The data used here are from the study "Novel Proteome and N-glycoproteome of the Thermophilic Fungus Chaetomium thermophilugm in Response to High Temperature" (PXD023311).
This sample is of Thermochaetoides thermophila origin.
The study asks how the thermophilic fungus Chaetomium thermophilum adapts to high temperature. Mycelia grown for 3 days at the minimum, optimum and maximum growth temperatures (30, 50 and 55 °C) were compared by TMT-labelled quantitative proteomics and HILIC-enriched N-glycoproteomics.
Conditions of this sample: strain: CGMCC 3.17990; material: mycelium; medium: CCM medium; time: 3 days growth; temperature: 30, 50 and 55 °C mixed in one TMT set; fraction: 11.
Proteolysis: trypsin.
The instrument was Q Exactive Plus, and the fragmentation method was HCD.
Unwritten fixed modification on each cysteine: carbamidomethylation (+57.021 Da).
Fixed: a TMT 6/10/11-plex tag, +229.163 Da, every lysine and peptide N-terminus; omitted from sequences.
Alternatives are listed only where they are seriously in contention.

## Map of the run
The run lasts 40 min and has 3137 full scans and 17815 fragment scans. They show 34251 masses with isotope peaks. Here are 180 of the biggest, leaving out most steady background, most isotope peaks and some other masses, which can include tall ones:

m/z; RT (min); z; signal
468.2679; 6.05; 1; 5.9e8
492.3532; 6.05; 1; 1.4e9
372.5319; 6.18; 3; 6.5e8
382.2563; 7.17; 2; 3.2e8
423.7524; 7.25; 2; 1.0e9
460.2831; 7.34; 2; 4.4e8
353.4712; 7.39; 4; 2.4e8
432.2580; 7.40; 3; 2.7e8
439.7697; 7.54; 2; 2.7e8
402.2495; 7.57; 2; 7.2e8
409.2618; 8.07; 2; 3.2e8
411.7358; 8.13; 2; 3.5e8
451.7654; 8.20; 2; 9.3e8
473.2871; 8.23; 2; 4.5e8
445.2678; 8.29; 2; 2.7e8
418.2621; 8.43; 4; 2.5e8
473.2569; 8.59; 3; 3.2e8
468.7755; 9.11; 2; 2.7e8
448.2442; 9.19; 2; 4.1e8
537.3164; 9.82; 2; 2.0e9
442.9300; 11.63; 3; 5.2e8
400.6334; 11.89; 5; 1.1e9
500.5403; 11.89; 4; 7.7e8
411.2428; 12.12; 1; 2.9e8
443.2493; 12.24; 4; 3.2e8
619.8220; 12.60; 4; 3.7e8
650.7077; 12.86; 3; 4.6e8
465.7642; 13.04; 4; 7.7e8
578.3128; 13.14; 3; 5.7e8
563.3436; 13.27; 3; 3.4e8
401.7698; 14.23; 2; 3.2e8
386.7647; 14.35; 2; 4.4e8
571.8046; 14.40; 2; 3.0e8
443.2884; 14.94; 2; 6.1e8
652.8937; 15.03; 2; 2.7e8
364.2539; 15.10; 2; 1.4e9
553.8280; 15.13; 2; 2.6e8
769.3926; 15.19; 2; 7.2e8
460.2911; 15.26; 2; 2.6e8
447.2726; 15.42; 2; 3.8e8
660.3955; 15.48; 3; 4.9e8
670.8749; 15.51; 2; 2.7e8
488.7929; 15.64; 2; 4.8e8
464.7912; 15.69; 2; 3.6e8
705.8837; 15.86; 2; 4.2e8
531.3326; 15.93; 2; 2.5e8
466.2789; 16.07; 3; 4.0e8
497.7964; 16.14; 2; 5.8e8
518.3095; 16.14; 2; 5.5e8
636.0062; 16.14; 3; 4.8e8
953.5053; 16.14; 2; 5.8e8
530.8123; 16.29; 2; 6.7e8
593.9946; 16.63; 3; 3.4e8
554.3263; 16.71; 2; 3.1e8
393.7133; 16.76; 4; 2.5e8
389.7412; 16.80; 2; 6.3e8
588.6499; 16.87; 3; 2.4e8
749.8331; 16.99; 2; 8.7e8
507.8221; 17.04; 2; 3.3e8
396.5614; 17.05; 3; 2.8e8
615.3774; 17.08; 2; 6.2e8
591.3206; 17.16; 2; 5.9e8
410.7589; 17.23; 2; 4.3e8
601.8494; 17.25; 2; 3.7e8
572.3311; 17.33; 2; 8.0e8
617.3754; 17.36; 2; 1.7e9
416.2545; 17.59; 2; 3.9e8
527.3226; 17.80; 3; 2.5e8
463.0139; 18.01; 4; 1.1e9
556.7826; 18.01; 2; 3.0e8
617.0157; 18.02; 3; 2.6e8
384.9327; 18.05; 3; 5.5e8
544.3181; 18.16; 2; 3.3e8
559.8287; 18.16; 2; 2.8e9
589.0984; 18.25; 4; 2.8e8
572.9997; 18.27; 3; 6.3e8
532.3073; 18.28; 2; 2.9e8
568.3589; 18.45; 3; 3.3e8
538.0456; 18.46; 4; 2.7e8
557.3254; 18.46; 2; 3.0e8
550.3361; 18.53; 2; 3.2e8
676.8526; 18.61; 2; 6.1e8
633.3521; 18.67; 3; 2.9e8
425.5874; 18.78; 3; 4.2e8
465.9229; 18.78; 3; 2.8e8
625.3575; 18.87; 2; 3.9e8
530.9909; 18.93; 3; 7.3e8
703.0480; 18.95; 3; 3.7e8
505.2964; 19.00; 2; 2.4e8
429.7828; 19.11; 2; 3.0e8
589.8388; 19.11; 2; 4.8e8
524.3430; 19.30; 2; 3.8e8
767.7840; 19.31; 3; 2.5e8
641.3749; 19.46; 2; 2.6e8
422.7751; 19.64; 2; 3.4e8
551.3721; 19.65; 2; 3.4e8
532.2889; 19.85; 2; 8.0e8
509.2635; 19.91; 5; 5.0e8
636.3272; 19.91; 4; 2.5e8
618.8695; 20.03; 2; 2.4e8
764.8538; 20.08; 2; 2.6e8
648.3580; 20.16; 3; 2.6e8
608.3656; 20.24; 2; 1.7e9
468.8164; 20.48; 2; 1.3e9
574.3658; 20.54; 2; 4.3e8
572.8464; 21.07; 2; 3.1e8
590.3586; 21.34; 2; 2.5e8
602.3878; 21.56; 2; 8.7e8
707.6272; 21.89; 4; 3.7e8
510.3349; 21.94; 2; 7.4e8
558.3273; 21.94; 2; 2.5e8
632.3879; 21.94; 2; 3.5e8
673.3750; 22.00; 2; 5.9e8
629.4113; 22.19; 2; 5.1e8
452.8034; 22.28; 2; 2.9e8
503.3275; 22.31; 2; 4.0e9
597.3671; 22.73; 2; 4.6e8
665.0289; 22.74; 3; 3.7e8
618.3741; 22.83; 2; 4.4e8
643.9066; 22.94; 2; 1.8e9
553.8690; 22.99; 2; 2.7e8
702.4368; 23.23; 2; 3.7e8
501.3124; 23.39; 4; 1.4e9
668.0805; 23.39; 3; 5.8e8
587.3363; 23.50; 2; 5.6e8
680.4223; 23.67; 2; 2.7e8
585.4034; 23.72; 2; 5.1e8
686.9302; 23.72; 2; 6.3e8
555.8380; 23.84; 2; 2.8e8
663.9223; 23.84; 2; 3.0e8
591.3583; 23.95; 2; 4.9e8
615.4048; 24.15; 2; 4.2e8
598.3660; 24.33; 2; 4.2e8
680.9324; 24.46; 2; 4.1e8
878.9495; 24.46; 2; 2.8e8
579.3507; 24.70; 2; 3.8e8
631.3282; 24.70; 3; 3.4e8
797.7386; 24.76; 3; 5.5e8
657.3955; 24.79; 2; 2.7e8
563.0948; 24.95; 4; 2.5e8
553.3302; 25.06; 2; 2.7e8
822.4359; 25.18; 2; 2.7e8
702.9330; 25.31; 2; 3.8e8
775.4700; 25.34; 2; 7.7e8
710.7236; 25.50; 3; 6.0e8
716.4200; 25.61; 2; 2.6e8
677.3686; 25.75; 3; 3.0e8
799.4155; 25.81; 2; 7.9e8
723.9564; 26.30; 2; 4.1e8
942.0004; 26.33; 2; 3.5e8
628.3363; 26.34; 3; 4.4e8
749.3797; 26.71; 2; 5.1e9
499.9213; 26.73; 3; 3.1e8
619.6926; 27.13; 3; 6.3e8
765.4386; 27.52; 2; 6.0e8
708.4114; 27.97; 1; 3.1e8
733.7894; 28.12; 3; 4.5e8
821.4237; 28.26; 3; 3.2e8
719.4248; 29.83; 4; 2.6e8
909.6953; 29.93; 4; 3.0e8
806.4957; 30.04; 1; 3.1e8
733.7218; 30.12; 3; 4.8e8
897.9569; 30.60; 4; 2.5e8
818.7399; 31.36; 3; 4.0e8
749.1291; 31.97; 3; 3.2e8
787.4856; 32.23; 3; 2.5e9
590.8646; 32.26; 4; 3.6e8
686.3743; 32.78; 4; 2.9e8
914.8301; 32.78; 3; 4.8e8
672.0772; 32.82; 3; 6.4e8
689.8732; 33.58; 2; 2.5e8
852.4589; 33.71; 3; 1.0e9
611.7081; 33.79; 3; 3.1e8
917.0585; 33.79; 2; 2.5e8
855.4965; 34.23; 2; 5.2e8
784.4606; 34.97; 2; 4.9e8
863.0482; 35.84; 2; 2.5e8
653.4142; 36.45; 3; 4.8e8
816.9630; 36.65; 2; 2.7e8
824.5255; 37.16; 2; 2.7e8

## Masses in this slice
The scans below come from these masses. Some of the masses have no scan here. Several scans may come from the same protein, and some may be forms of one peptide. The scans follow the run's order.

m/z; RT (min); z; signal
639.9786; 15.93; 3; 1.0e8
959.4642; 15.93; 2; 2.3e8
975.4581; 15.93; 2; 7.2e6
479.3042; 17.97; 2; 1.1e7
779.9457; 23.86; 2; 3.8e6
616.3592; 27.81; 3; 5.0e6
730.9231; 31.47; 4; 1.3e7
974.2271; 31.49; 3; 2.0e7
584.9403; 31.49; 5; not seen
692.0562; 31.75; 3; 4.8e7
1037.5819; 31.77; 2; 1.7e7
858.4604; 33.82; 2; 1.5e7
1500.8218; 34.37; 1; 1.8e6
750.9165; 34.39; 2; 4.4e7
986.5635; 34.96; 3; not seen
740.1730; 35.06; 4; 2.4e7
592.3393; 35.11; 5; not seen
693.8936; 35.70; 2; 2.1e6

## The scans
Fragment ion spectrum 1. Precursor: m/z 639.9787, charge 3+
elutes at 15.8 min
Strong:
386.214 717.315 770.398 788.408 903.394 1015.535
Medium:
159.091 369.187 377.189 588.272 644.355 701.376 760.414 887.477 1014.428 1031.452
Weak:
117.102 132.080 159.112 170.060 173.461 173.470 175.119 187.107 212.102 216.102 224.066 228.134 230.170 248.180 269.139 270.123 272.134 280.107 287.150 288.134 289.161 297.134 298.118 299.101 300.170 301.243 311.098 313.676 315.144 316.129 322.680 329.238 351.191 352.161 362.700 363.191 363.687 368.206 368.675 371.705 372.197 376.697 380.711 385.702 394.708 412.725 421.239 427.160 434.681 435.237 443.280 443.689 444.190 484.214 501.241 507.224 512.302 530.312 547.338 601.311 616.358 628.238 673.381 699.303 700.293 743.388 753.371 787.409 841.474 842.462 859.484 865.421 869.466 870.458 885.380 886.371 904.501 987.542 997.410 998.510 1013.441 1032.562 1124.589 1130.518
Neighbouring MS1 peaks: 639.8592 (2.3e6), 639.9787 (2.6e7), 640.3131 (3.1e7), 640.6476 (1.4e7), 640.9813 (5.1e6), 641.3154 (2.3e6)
Best match: VNSNGSVQWESDPNR, confident
Protein: Glucoamylase (CTHT_0002240, G0RZA2, Chaetomium thermophilum)
Peak assignments: 175.12 [y1]; 289.16 [y2]; 386.21 [y3]; 501.24 [y4]; 588.27 [y5]; 717.32 [y6]; 903.39 [y7]; 1031.45 [y8]; 1130.52 [y9]; 329.24 [b1]; 443.28 [b2]; 530.31 [b3]; 644.36 [b4]; 701.38 [b5]; 788.41 [b6]; 887.48 [b7]; 1015.54 [b8]; 272.13 [y2-NH3]; 368.21 [y3-H2O]; 369.19 [y3-NH3]; 484.21 [y4-NH3]; 699.30 [y6-H2O]; 700.29 [y6-NH3]; 885.38 [y7-H2O]; 886.37 [y7-NH3]; 443.69 [y7-NH3++]; 1013.44 [y8-H2O]; 1014.43 [y8-NH3]; 507.22 [y8-H2O++]; 512.30 [b3-H2O]; 770.40 [b6-H2O]; 869.47 [b7-H2O]; 998.51 [b8-NH3]; 301.24 [a1]; 616.36 [a4]; 673.38 [a5]; 760.41 [a6]; 859.48 [a7]; 987.54 [a8]; 159.11 [int. SV-CO]; 187.11 [int. SV]; 212.10 [int. PN]; 228.13 [int. VQ]; 287.15 [int. QW-CO]; 288.13 [int. WE-CO]; 298.12 [int. WE-H2O]; 315.14 [int. QW]; 316.13 [int. WE]; 444.19 [int. QWE]; 159.09 [imm(W)]; 230.17 [tag ion]

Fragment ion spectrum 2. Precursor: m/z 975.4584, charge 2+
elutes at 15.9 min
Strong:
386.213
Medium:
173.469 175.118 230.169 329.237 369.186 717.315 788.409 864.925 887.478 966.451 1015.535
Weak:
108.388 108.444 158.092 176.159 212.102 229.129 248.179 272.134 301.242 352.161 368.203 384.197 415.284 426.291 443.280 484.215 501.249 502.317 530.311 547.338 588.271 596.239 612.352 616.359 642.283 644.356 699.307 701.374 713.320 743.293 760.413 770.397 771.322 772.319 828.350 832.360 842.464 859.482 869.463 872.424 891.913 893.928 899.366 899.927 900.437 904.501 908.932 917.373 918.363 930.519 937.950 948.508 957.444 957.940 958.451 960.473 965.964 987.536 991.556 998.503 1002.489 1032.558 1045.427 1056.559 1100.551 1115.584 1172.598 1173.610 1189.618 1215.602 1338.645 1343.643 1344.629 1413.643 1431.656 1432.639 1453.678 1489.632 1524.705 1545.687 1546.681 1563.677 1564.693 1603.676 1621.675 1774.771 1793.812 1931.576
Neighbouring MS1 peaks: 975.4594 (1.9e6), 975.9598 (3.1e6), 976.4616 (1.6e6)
Relative to scan 1, this peptide measures about 31.99 Da heavier. Shared peaks include that scan's b5, b6, b7, b8, y1, y3, y5 and y6.
Best match: VNSNGSVQW(+31.99)ESDPNR, probable
Protein: Glucoamylase (CTHT_0002240, G0RZA2, Chaetomium thermophilum)
Peak assignments: 175.12 [y1]; 386.21 [y3]; 588.27 [y5]; 717.32 [y6]; 1621.68 [y14]; 329.24 [b1]; 443.28 [b2]; 530.31 [b3]; 644.36 [b4]; 701.37 [b5]; 788.41 [b6]; 887.48 [b7]; 1015.54 [b8]; 1564.69 [b12]; 158.09 [y1-NH3]; 272.13 [y2-NH3]; 368.20 [y3-H2O]; 369.19 [y3-NH3]; 484.22 [y4-NH3]; 699.31 [y6-H2O]; 917.37 [y7-H2O]; 918.36 [y7-NH3]; 1045.43 [y8-H2O]; 1489.63 [y13-H2O]; 1603.68 [y14-H2O]; 770.40 [b6-H2O]; 869.46 [b7-H2O]; 998.50 [b8-NH3]; 1215.60 [b9-H2O]; 1344.63 [b10-H2O]; 1431.66 [b11-H2O]; 1432.64 [b11-NH3]; 1546.68 [b12-H2O]; 301.24 [a1]; 415.28 [a2]; 502.32 [a3]; 616.36 [a4]; 760.41 [a6]; 859.48 [a7]; 987.54 [a8]; 966.45 [precursor-H2O++]; 212.10 [int. PN]; 230.17 [tag ion]

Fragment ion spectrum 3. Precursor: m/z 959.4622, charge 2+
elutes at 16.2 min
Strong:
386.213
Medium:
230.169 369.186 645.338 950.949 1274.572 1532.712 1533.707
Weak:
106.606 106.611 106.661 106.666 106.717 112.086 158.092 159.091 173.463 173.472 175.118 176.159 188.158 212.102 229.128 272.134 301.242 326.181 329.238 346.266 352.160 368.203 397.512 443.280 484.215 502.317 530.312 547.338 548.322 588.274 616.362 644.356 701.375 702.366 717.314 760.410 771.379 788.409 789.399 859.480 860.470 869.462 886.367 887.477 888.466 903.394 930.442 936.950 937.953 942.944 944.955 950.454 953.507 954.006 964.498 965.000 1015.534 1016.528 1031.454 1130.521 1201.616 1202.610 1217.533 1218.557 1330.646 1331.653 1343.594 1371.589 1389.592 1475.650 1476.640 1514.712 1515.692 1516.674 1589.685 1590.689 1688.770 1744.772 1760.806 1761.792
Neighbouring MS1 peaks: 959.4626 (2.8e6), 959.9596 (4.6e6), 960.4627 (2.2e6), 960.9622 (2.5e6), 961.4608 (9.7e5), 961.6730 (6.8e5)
Same neutral mass as scan 1, at another charge and at about the same time. The peaks in common include scan 1's b8, y1, y3, y5, y6, y7, y8 and y9.
Best match: VNSNGSVQWESDPNR, confident
Protein: Glucoamylase (CTHT_0002240, G0RZA2, Chaetomium thermophilum)
Peak assignments: 175.12 [y1]; 386.21 [y3]; 588.27 [y5]; 717.31 [y6]; 903.39 [y7]; 1031.45 [y8]; 1130.52 [y9]; 1274.57 [y11]; 1475.65 [y13]; 1589.69 [y14]; 329.24 [b1]; 443.28 [b2]; 530.31 [b3]; 644.36 [b4]; 701.38 [b5]; 788.41 [b6]; 887.48 [b7]; 1015.53 [b8]; 1201.62 [b9]; 1330.65 [b10]; 1532.71 [b12]; 158.09 [y1-NH3]; 272.13 [y2-NH3]; 368.20 [y3-H2O]; 369.19 [y3-NH3]; 484.22 [y4-NH3]; 886.37 [y7-NH3]; 1371.59 [y12-NH3]; 771.38 [b6-NH3]; 869.46 [b7-H2O]; 1514.71 [b12-H2O]; 1515.69 [b12-NH3]; 301.24 [a1]; 502.32 [a3]; 616.36 [a4]; 760.41 [a6]; 859.48 [a7]; 950.45 [precursor-H2O++]; 950.95 [precursor-NH3++]; 212.10 [int. PN]; 112.09 [imm(R-NH3)]; 159.09 [imm(W)]; 230.17 [tag ion]; 1331.65 [b10 iso1]; 1533.71 [b12 iso1]; 1590.69 [y14 iso1]

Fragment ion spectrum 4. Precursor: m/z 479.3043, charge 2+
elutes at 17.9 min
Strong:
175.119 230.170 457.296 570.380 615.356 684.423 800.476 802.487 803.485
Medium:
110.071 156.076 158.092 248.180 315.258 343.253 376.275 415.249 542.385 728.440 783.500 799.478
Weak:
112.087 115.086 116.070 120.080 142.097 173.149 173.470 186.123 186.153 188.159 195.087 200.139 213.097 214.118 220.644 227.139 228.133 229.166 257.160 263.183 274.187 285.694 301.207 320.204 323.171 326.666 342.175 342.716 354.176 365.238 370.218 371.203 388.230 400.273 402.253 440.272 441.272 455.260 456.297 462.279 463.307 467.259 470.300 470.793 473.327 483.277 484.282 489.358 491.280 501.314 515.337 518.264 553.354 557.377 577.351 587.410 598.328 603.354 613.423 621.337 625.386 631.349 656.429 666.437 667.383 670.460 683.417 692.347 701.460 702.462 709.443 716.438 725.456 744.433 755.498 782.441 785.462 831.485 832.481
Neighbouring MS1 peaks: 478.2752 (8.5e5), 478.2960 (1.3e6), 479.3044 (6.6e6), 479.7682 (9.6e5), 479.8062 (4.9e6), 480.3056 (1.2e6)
Best match: not identified

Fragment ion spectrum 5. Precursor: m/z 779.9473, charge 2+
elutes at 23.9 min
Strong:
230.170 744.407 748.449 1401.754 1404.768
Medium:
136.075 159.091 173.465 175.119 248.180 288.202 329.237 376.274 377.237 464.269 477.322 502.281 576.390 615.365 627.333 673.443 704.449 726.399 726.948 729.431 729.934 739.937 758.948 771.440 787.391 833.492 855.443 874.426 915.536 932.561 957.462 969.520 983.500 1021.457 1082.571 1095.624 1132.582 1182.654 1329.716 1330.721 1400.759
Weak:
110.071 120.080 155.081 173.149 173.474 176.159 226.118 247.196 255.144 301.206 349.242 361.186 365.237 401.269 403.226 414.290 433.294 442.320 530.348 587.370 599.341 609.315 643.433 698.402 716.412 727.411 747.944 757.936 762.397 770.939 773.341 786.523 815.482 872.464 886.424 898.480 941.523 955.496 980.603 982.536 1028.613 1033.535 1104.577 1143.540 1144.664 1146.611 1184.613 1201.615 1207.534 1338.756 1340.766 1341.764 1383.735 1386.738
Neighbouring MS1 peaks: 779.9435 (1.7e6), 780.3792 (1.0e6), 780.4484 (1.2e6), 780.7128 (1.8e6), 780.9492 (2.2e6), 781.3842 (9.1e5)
Best match: FSYVEQVTK, confident
Protein: Kinetochore protein Sos7 coiled-coil domain-containing protein (CTHT_0011810, G0S0Z7, Chaetomium thermophilum)
Peak assignments: 376.27 [y1]; 477.32 [y2]; 576.39 [y3]; 704.45 [y4]; 833.49 [y5]; 932.56 [y6]; 1095.62 [y7]; 1182.65 [y8]; 377.24 [b1]; 464.27 [b2]; 627.33 [b3]; 726.40 [b4]; 855.44 [b5]; 983.50 [b6]; 1082.57 [b7]; 815.48 [y5-H2O]; 915.54 [y6-NH3]; 349.24 [a1]; 599.34 [a3]; 698.40 [a4]; 770.94 [precursor-H2O++]; 771.44 [precursor-NH3++]; 120.08 [imm(F)]; 136.08 [imm(Y)]; 230.17 [tag ion]

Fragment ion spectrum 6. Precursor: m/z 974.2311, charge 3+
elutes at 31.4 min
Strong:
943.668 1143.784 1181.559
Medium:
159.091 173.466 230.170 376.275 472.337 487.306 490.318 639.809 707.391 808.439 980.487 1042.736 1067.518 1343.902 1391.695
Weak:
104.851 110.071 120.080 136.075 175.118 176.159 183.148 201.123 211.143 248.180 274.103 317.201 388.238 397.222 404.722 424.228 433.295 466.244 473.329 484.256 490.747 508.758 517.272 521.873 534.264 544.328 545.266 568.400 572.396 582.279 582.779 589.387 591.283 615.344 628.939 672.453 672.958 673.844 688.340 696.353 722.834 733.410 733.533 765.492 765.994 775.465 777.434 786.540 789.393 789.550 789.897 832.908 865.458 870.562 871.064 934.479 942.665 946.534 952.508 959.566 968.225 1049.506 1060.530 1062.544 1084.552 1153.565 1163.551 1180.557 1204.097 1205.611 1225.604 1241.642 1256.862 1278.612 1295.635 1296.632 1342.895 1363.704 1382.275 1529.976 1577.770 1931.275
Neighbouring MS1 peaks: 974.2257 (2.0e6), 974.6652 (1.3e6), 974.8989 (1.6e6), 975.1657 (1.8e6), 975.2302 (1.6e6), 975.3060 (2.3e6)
Best match: SAVGYTGDSNPLWSITVPLKK, confident
Protein: Glucoamylase (CTHT_0002240, G0RZA2, Chaetomium thermophilum)
Peak assignments: 376.28 [y1]; 733.53 [y2]; 943.67 [y4]; 472.34 [y4++]; 1042.74 [y5]; 521.87 [y5++]; 1143.78 [y6]; 572.40 [y6++]; 1256.86 [y7]; 628.94 [y7++]; 1343.90 [y8]; 672.45 [y8++]; 1529.98 [y9]; 765.49 [y9++]; 870.56 [y11++]; 317.20 [b1]; 388.24 [b2]; 487.31 [b3]; 544.33 [b4]; 707.39 [b5]; 808.44 [b6]; 865.46 [b7]; 980.49 [b8]; 1067.52 [b9]; 1181.56 [b10]; 1278.61 [b11]; 1391.70 [b12]; 1577.77 [b13]; 1049.51 [b9-H2O]; 1163.55 [b10-H2O]; 1153.57 [a10]; 1363.70 [a12]; 968.23 [precursor-H2O+++]; 183.15 [int. PL-CO]; 201.12 [int. SI]; 211.14 [int. PL]; 274.10 [int. TGD]; 397.22 [int. PLW]; 484.26 [int. PLWS]; 568.40 [int. PLK]; 136.08 [imm(Y)]; 159.09 [imm(W)]; 230.17 [tag ion]; 672.96 [y8++ iso1]; 765.99 [y9++ iso1]; 871.06 [y11++ iso1]

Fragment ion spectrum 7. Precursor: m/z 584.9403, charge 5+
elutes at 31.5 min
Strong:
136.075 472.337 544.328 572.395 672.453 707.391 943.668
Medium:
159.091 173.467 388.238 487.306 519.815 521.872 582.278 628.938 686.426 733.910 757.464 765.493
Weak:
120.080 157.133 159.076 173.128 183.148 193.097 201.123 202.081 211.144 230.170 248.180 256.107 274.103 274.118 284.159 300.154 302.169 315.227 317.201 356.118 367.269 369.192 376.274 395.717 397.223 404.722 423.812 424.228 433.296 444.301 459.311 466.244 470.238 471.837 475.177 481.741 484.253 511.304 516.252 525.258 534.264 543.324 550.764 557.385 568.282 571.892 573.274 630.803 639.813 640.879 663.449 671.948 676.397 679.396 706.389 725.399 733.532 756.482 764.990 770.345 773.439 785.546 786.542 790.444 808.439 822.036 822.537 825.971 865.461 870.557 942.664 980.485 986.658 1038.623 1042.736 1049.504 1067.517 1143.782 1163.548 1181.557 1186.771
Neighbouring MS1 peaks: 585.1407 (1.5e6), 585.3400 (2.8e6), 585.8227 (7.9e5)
Same neutral mass as scan 6, in a different charge state and at about the same time. Shared peaks include that scan's y5, y5++, y6, y6++, y7++, y8++, y9++ and y11++.
Best match: SAVGYTGDSNPLWSITVPLKK, confident
Protein: Glucoamylase (CTHT_0002240, G0RZA2, Chaetomium thermophilum)
Peak assignments: 376.27 [y1]; 733.53 [y2]; 367.27 [y2++]; 423.81 [y3++]; 943.67 [y4]; 472.34 [y4++]; 315.23 [y4+++]; 1042.74 [y5]; 521.87 [y5++]; 1143.78 [y6]; 572.40 [y6++]; 628.94 [y7++]; 672.45 [y8++]; 765.49 [y9++]; 822.04 [y10++]; 870.56 [y11++]; 317.20 [b1]; 388.24 [b2]; 487.31 [b3]; 544.33 [b4]; 707.39 [b5]; 808.44 [b6]; 865.46 [b7]; 980.49 [b8]; 1067.52 [b9]; 1181.56 [b10]; 663.45 [y8-H2O++]; 756.48 [y9-H2O++]; 1049.50 [b9-H2O]; 1163.55 [b10-H2O]; 459.31 [a3]; 679.40 [a5]; 159.08 [int. TG]; 173.13 [int. SI-CO]; 183.15 [int. PL-CO]; 201.12 [int. SI]; 202.08 [int. SN]; 211.14 [int. PL]; 256.11 [int. WS-H2O]; 274.10 [int. TGD]; 274.12 [int. WS]; 284.16 [int. SIT-H2O]; 302.17 [int. SIT]; 397.22 [int. PLW]; 484.25 [int. PLWS]; 136.08 [imm(Y)]; 159.09 [imm(W)]; 230.17 [tag ion]; 822.54 [y10++ iso1]

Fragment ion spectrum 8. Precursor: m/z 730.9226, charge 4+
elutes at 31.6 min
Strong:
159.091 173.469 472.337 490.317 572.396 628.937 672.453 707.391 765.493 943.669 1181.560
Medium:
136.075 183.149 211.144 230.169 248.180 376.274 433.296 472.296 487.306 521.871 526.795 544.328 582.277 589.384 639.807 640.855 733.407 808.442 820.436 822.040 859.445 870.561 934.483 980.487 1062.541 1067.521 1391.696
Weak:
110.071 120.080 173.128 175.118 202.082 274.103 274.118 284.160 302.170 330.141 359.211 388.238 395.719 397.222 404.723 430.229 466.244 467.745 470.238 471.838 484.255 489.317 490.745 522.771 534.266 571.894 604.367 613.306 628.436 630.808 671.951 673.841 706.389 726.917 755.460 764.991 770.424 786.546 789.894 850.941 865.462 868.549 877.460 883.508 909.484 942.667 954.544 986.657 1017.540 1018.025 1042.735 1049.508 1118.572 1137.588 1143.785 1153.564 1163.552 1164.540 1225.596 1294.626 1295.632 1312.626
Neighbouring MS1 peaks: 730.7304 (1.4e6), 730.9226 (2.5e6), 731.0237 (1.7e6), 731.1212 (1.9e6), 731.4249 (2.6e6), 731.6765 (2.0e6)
Same neutral mass as scan 7, at another charge and at about the same time. The peaks in common include scan 7's y5++, y6, y6++, y7++, y8++, y9++, y10++ and y11++.
Best match: SAVGYTGDSNPLWSITVPLKK, confident
Protein: Glucoamylase (CTHT_0002240, G0RZA2, Chaetomium thermophilum)
Peak assignments: 376.27 [y1]; 943.67 [y4]; 472.34 [y4++]; 1042.74 [y5]; 521.87 [y5++]; 1143.79 [y6]; 572.40 [y6++]; 628.94 [y7++]; 672.45 [y8++]; 765.49 [y9++]; 822.04 [y10++]; 870.56 [y11++]; 388.24 [b2]; 487.31 [b3]; 544.33 [b4]; 707.39 [b5]; 808.44 [b6]; 865.46 [b7]; 980.49 [b8]; 1067.52 [b9]; 1181.56 [b10]; 1391.70 [b12]; 1049.51 [b9-H2O]; 1163.55 [b10-H2O]; 1164.54 [b10-NH3]; 1153.56 [a10]; 183.15 [int. PL-CO]; 202.08 [int. SN]; 211.14 [int. PL]; 274.10 [int. TGD]; 274.12 [int. WS]; 284.16 [int. SIT-H2O]; 302.17 [int. SIT]; 397.22 [int. PLW]; 484.26 [int. PLWS]; 136.08 [imm(Y)]; 159.09 [imm(W)]; 230.17 [tag ion]

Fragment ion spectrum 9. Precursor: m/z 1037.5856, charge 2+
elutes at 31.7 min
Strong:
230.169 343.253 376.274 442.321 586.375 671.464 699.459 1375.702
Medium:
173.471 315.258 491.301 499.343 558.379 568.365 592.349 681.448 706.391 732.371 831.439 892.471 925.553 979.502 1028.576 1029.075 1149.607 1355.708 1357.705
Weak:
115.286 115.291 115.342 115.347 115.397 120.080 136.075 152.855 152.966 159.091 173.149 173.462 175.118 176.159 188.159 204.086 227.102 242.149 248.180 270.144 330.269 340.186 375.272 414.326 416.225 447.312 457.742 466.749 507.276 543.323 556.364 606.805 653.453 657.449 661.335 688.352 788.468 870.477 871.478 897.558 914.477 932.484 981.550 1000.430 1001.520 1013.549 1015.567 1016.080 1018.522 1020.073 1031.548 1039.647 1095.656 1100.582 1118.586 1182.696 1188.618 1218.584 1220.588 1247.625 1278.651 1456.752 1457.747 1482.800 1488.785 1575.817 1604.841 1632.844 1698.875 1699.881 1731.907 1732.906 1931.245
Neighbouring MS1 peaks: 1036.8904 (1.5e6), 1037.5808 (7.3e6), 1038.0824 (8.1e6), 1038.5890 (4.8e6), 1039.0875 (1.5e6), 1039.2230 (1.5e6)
Best match: LVGSIPELGSWNTN(+0.98)K, confident
Protein: Glucoamylase (CTHT_0002240, G0RZA2, Chaetomium thermophilum)
Peak assignments: 376.27 [y1]; 491.30 [y2]; 592.35 [y3]; 706.39 [y4]; 892.47 [y5]; 979.50 [y6]; 1149.61 [y8]; 1278.65 [y9]; 1375.70 [y10]; 688.35 [y10++]; 1488.79 [y11]; 1575.82 [y12]; 1632.84 [y13]; 1731.91 [y14]; 343.25 [b1]; 442.32 [b2]; 499.34 [b3]; 586.38 [b4]; 699.46 [b5]; 925.55 [b7]; 1095.66 [b9]; 1182.70 [b10]; 1482.80 [b12]; 1698.88 [b14]; 568.37 [b4-H2O]; 681.45 [b5-H2O]; 315.26 [a1]; 414.33 [a2]; 558.38 [a4]; 671.46 [a5]; 897.56 [a7]; 1028.58 [precursor-H2O++]; 1029.08 [precursor-NH3++]; 227.10 [int. PE]; 340.19 [int. IPE]; 159.09 [imm(W)]; 230.17 [tag ion]; 1699.88 [b14 iso1]; 1732.91 [y14 iso1]

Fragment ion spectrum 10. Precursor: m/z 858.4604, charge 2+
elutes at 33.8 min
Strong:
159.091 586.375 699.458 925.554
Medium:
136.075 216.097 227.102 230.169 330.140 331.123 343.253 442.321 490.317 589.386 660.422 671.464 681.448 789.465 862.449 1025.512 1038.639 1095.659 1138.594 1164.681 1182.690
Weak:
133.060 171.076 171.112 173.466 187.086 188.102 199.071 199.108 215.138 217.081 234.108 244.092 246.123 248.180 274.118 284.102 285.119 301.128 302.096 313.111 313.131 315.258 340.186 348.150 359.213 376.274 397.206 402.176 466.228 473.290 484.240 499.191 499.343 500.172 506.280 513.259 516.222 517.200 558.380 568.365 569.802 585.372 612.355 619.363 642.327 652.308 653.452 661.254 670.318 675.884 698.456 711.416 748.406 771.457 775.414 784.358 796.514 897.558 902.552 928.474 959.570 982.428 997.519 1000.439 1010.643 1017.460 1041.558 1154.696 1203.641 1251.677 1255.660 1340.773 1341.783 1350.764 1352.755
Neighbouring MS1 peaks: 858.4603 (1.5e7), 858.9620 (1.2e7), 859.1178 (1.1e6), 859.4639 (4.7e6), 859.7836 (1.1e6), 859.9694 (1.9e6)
Relative to scan 9, this peptide measures about 358.25 Da lighter. The peaks in common include scan 9's b1, b2, b3, b4, b5, b7, b9 and b10. Moved by the same mass: that scan's y4 to 348.15 (y3 here), y10 to 1017.46 (y9 here).
Best match: LVGSIPELGSWNTN, confident
Protein: Glucoamylase (CTHT_0002240, G0RZA2, Chaetomium thermophilum)
Peak assignments: 133.06 [y1]; 234.11 [y2]; 348.15 [y3]; 1017.46 [y9]; 343.25 [b1]; 442.32 [b2]; 499.34 [b3]; 586.38 [b4]; 699.46 [b5]; 796.51 [b6]; 925.55 [b7]; 1038.64 [b8]; 1095.66 [b9]; 1182.69 [b10]; 216.10 [y2-H2O]; 217.08 [y2-NH3]; 330.14 [y3-H2O]; 331.12 [y3-NH3]; 516.22 [y4-H2O]; 517.20 [y4-NH3]; 661.25 [y6-NH3]; 1000.44 [y9-NH3]; 568.37 [b4-H2O]; 681.45 [b5-H2O]; 1164.68 [b10-H2O]; 1350.76 [b11-H2O]; 315.26 [a1]; 558.38 [a4]; 671.46 [a5]; 897.56 [a7]; 1010.64 [a8]; 1154.70 [a10]; 171.11 [int. LG]; 199.11 [int. PE-CO]; 227.10 [int. PE]; 246.12 [int. SW-CO]; 274.12 [int. SW]; 301.13 [int. WN]; 340.19 [int. IPE]; 397.21 [int. PELG]; 402.18 [int. WNT]; 484.24 [int. PELGS]; 670.32 [int. PELGSW]; 159.09 [imm(W)]; 230.17 [tag ion]

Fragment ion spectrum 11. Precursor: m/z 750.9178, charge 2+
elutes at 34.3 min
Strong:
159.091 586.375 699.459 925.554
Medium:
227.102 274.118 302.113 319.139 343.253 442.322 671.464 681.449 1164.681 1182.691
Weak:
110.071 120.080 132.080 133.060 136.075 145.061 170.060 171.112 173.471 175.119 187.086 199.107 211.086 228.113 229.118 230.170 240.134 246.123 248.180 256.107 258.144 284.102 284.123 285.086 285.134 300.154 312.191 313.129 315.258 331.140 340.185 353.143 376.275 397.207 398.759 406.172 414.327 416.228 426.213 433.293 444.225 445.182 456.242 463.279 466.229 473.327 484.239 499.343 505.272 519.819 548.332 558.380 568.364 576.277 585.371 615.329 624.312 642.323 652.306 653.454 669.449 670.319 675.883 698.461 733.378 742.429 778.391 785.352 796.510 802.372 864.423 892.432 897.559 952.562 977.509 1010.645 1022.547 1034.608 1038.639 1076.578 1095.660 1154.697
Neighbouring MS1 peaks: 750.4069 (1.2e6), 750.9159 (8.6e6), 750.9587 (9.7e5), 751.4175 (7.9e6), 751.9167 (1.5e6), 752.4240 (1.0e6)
Against scan 10, this peptide measures about 215.09 Da lighter. The peaks in common include that scan's b4, b5, b6, b7, b8, b9, b10 and y1. Shifted by that mass: scan 10's y9 to 802.37 (y7 here).
Best match: LVGSIPELGSWN, confident
Protein: Glucoamylase (CTHT_0002240, G0RZA2, Chaetomium thermophilum)
Peak assignments: 133.06 [y1]; 319.14 [y2]; 406.17 [y3]; 576.28 [y5]; 802.37 [y7]; 343.25 [b1]; 442.32 [b2]; 499.34 [b3]; 586.38 [b4]; 699.46 [b5]; 796.51 [b6]; 925.55 [b7]; 1038.64 [b8]; 1095.66 [b9]; 1182.69 [b10]; 302.11 [y2-NH3]; 445.18 [y4-H2O]; 785.35 [y7-NH3]; 568.36 [b4-H2O]; 681.45 [b5-H2O]; 1164.68 [b10-H2O]; 315.26 [a1]; 414.33 [a2]; 558.38 [a4]; 671.46 [a5]; 897.56 [a7]; 1010.65 [a8]; 1154.70 [a10]; 145.06 [int. GS]; 171.11 [int. LG]; 199.11 [int. PE-CO]; 227.10 [int. PE]; 240.13 [int. GSI-H2O]; 246.12 [int. SW-CO]; 256.11 [int. SW-H2O]; 258.14 [int. GSI]; 274.12 [int. SW]; 300.15 [int. ELG]; 313.13 [int. GSW-H2O]; 331.14 [int. GSW]; 340.19 [int. IPE]; 397.21 [int. PELG]; 444.23 [int. LGSW]; 484.24 [int. PELGS]; 670.32 [int. PELGSW]; 159.09 [imm(W)]; 230.17 [tag ion]

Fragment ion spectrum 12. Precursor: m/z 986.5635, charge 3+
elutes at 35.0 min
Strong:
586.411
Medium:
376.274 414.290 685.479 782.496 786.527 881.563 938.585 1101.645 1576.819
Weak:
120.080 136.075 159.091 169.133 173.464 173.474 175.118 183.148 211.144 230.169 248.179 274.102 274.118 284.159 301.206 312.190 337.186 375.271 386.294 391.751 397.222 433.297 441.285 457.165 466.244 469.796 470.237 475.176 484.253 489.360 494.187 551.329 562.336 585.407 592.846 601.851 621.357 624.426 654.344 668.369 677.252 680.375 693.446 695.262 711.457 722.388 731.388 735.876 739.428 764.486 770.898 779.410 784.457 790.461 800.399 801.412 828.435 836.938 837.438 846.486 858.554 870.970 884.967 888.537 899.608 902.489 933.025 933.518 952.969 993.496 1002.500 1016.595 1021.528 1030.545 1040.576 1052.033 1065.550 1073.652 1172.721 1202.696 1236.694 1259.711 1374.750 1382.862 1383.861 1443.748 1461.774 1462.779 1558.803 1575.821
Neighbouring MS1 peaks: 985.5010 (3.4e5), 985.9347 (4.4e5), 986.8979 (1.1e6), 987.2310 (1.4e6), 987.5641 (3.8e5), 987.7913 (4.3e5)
Best match: AIPLSAVGYTGDSNPLWSITVPLK, confident
Protein: Glucoamylase (CTHT_0002240, G0RZA2, Chaetomium thermophilum)
Peak assignments: 376.27 [y1]; 489.36 [y2]; 586.41 [y3]; 685.48 [y4]; 786.53 [y5]; 899.61 [y6]; 1172.72 [y8]; 1382.86 [y10]; 301.21 [b1]; 414.29 [b2]; 624.43 [b4]; 711.46 [b5]; 782.50 [b6]; 881.56 [b7]; 938.59 [b8]; 1101.65 [b9]; 1202.70 [b10]; 1259.71 [b11]; 1374.75 [b12]; 1461.77 [b13]; 1575.82 [b14]; 1030.55 [y17-NH3++]; 693.45 [b5-H2O]; 764.49 [b6-H2O]; 1558.80 [b14-NH3]; 386.29 [a2]; 1073.65 [a9]; 183.15 [int. IP-CO]; 211.14 [int. IP]; 274.10 [int. TGD]; 274.12 [int. WS]; 397.22 [int. PLW]; 484.25 [int. PLWS]; 136.08 [imm(Y)]; 159.09 [imm(W)]; 230.17 [tag ion]; 1462.78 [b13 iso1]; 1576.82 [b14 iso1]

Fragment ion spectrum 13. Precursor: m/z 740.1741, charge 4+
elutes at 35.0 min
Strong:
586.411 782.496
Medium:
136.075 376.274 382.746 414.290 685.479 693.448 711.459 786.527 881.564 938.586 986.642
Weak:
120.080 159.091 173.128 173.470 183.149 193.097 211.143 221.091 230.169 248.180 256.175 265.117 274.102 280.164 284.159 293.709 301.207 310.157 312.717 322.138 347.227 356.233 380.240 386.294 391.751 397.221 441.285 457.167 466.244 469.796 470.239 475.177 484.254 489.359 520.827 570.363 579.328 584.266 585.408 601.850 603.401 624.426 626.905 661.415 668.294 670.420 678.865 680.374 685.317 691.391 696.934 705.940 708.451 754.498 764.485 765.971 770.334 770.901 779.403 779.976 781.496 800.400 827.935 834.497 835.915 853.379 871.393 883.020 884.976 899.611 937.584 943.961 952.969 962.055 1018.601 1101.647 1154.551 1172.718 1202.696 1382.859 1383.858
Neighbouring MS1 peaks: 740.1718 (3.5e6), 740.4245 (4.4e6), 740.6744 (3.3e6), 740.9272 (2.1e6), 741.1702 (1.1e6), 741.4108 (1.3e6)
The same neutral mass as scan 12, at another charge and at about the same time. The peaks in common include that scan's y1, y2, y3, y4, y5, y6, y8 and y10.
Best match: AIPLSAVGYTGDSNPLWSITVPLK, confident
Protein: Glucoamylase (CTHT_0002240, G0RZA2, Chaetomium thermophilum)
Peak assignments: 376.27 [y1]; 489.36 [y2]; 586.41 [y3]; 293.71 [y3++]; 685.48 [y4]; 786.53 [y5]; 899.61 [y6]; 986.64 [y7]; 1172.72 [y8]; 1382.86 [y10]; 301.21 [b1]; 414.29 [b2]; 624.43 [b4]; 711.46 [b5]; 782.50 [b6]; 881.56 [b7]; 938.59 [b8]; 1101.65 [b9]; 1202.70 [b10]; 693.45 [b5-H2O]; 764.49 [b6-H2O]; 386.29 [a2]; 754.50 [a6]; 183.15 [int. IP-CO]; 193.10 [int. GY-CO]; 211.14 [int. IP]; 221.09 [int. GY]; 265.12 [int. YT]; 274.10 [int. TGD]; 322.14 [int. GYT]; 397.22 [int. PLW]; 484.25 [int. PLWS]; 136.08 [imm(Y)]; 159.09 [imm(W)]; 230.17 [tag ion]; 1383.86 [y10 iso1]

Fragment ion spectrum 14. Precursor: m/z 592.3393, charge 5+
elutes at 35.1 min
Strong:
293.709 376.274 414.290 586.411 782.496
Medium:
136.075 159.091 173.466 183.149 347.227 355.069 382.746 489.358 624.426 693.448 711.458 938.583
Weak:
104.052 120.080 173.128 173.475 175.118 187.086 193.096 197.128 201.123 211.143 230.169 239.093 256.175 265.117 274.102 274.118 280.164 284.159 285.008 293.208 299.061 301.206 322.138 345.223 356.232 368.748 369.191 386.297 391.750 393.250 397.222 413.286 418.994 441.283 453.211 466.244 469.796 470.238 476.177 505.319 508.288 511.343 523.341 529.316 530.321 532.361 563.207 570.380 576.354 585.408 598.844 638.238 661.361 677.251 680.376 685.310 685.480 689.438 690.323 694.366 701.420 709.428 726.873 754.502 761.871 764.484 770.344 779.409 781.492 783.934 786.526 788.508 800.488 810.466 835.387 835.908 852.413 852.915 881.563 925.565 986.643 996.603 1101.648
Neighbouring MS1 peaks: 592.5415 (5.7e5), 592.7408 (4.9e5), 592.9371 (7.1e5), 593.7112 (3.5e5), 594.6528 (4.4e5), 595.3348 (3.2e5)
The same neutral mass as scan 13, in a different charge state and at about the same time. The peaks in common include scan 13's b9, y1, y2, y3, y3++, y4, y5 and y7.
Best match: AIPLSAVGYTGDSNPLWSITVPLK, confident
Protein: Glucoamylase (CTHT_0002240, G0RZA2, Chaetomium thermophilum)
Peak assignments: 376.27 [y1]; 489.36 [y2]; 586.41 [y3]; 293.71 [y3++]; 685.48 [y4]; 786.53 [y5]; 986.64 [y7]; 301.21 [b1]; 414.29 [b2]; 511.34 [b3]; 624.43 [b4]; 711.46 [b5]; 782.50 [b6]; 881.56 [b7]; 938.58 [b8]; 1101.65 [b9]; 693.45 [b5-H2O]; 764.48 [b6-H2O]; 386.30 [a2]; 754.50 [a6]; 173.13 [int. LS-CO]; 183.15 [int. IP-CO]; 197.13 [int. VP]; 201.12 [int. LS]; 211.14 [int. IP]; 265.12 [int. YT]; 274.10 [int. TGD]; 274.12 [int. WS]; 322.14 [int. GYT]; 397.22 [int. PLW]; 136.08 [imm(Y)]; 159.09 [imm(W)]; 230.17 [tag ion]

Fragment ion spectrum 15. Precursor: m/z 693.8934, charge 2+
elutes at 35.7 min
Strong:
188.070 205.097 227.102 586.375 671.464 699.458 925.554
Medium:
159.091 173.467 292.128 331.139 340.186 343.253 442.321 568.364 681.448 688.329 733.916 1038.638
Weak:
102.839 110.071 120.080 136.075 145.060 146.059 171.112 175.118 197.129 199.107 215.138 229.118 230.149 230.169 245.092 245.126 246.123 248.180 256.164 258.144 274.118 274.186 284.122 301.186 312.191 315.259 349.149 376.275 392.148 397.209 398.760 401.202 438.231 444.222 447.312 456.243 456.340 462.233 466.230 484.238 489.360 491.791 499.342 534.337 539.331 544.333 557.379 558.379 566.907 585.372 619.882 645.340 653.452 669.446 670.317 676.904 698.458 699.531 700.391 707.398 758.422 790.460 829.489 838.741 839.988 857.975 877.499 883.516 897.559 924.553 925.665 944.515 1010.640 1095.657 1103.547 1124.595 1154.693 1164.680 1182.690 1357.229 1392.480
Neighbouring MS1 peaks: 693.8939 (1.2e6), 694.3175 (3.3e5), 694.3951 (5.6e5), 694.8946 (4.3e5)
Compared with scan 11, this peptide measures about 114.05 Da lighter. The peaks in common include scan 11's b2, b3, b4, b5, b7, b8, b9 and b10. Shifted by that mass: that scan's y2 to 205.10 (y1 here), y3 to 292.13 (y2 here), y5 to 462.23 (y4 here), y7 to 688.33 (y6 here).
Best match: LVGSIPELGSW, confident
Protein: Glucoamylase (CTHT_0002240, G0RZA2, Chaetomium thermophilum)
Peak assignments: 205.10 [y1]; 292.13 [y2]; 349.15 [y3]; 462.23 [y4]; 688.33 [y6]; 343.25 [b1]; 442.32 [b2]; 499.34 [b3]; 586.38 [b4]; 699.46 [b5]; 925.55 [b7]; 1038.64 [b8]; 1095.66 [b9]; 1182.69 [b10]; 274.12 [y2-H2O]; 331.14 [y3-H2O]; 444.22 [y4-H2O]; 670.32 [y6-H2O]; 568.36 [b4-H2O]; 681.45 [b5-H2O]; 1164.68 [b10-H2O]; 315.26 [a1]; 558.38 [a4]; 671.46 [a5]; 897.56 [a7]; 1010.64 [a8]; 1154.69 [a10]; 145.06 [int. GS]; 171.11 [int. LG]; 199.11 [int. PE-CO]; 227.10 [int. PE]; 258.14 [int. GSI]; 340.19 [int. IPE]; 397.21 [int. PELG]; 484.24 [int. PELGS]; 159.09 [imm(W)]; 230.17 [tag ion]

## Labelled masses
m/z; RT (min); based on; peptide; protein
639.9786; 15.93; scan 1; VNSNGSVQWESDPNR; Glucoamylase (G0RZA2)
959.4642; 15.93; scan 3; VNSNGSVQWESDPNR; Glucoamylase (G0RZA2)
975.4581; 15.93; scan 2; VNSNGSVQW(+31.99)ESDPNR; Glucoamylase (G0RZA2)
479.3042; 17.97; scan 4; unassigned; -
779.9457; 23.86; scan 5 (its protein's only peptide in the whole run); FSYVEQVTK; Kinetochore protein Sos7 coiled-coil domain-containing protein (G0S0Z7) (rests on one peptide)
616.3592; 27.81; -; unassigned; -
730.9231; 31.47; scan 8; SAVGYTGDSNPLWSITVPLKK; Glucoamylase (G0RZA2)
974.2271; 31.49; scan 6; SAVGYTGDSNPLWSITVPLKK; Glucoamylase (G0RZA2)
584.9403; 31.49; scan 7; SAVGYTGDSNPLWSITVPLKK; Glucoamylase (G0RZA2)
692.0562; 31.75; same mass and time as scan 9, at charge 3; LVGSIPELGSWNTN(+0.98)K; Glucoamylase (G0RZA2)
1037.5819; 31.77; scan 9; LVGSIPELGSWNTN(+0.98)K; Glucoamylase (G0RZA2)
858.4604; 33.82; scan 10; LVGSIPELGSWNTN; Glucoamylase (G0RZA2)
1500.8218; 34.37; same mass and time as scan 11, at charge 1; LVGSIPELGSWN; Glucoamylase (G0RZA2)
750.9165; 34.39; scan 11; LVGSIPELGSWN; Glucoamylase (G0RZA2)
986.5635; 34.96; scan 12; AIPLSAVGYTGDSNPLWSITVPLK; Glucoamylase (G0RZA2)
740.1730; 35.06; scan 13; AIPLSAVGYTGDSNPLWSITVPLK; Glucoamylase (G0RZA2)
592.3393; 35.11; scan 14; AIPLSAVGYTGDSNPLWSITVPLK; Glucoamylase (G0RZA2)
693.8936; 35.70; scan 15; LVGSIPELGSW; Glucoamylase (G0RZA2)

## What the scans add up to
- Scans 1, 2, 3, 6, 7, 8, 9, 10, 11, 12, 13, 14 and 15: 7 peptides of Glucoamylase (CTHT_0002240, G0RZA2, Chaetomium thermophilum). These scans cover residues 583-622 and 633-647 of its 667 residues.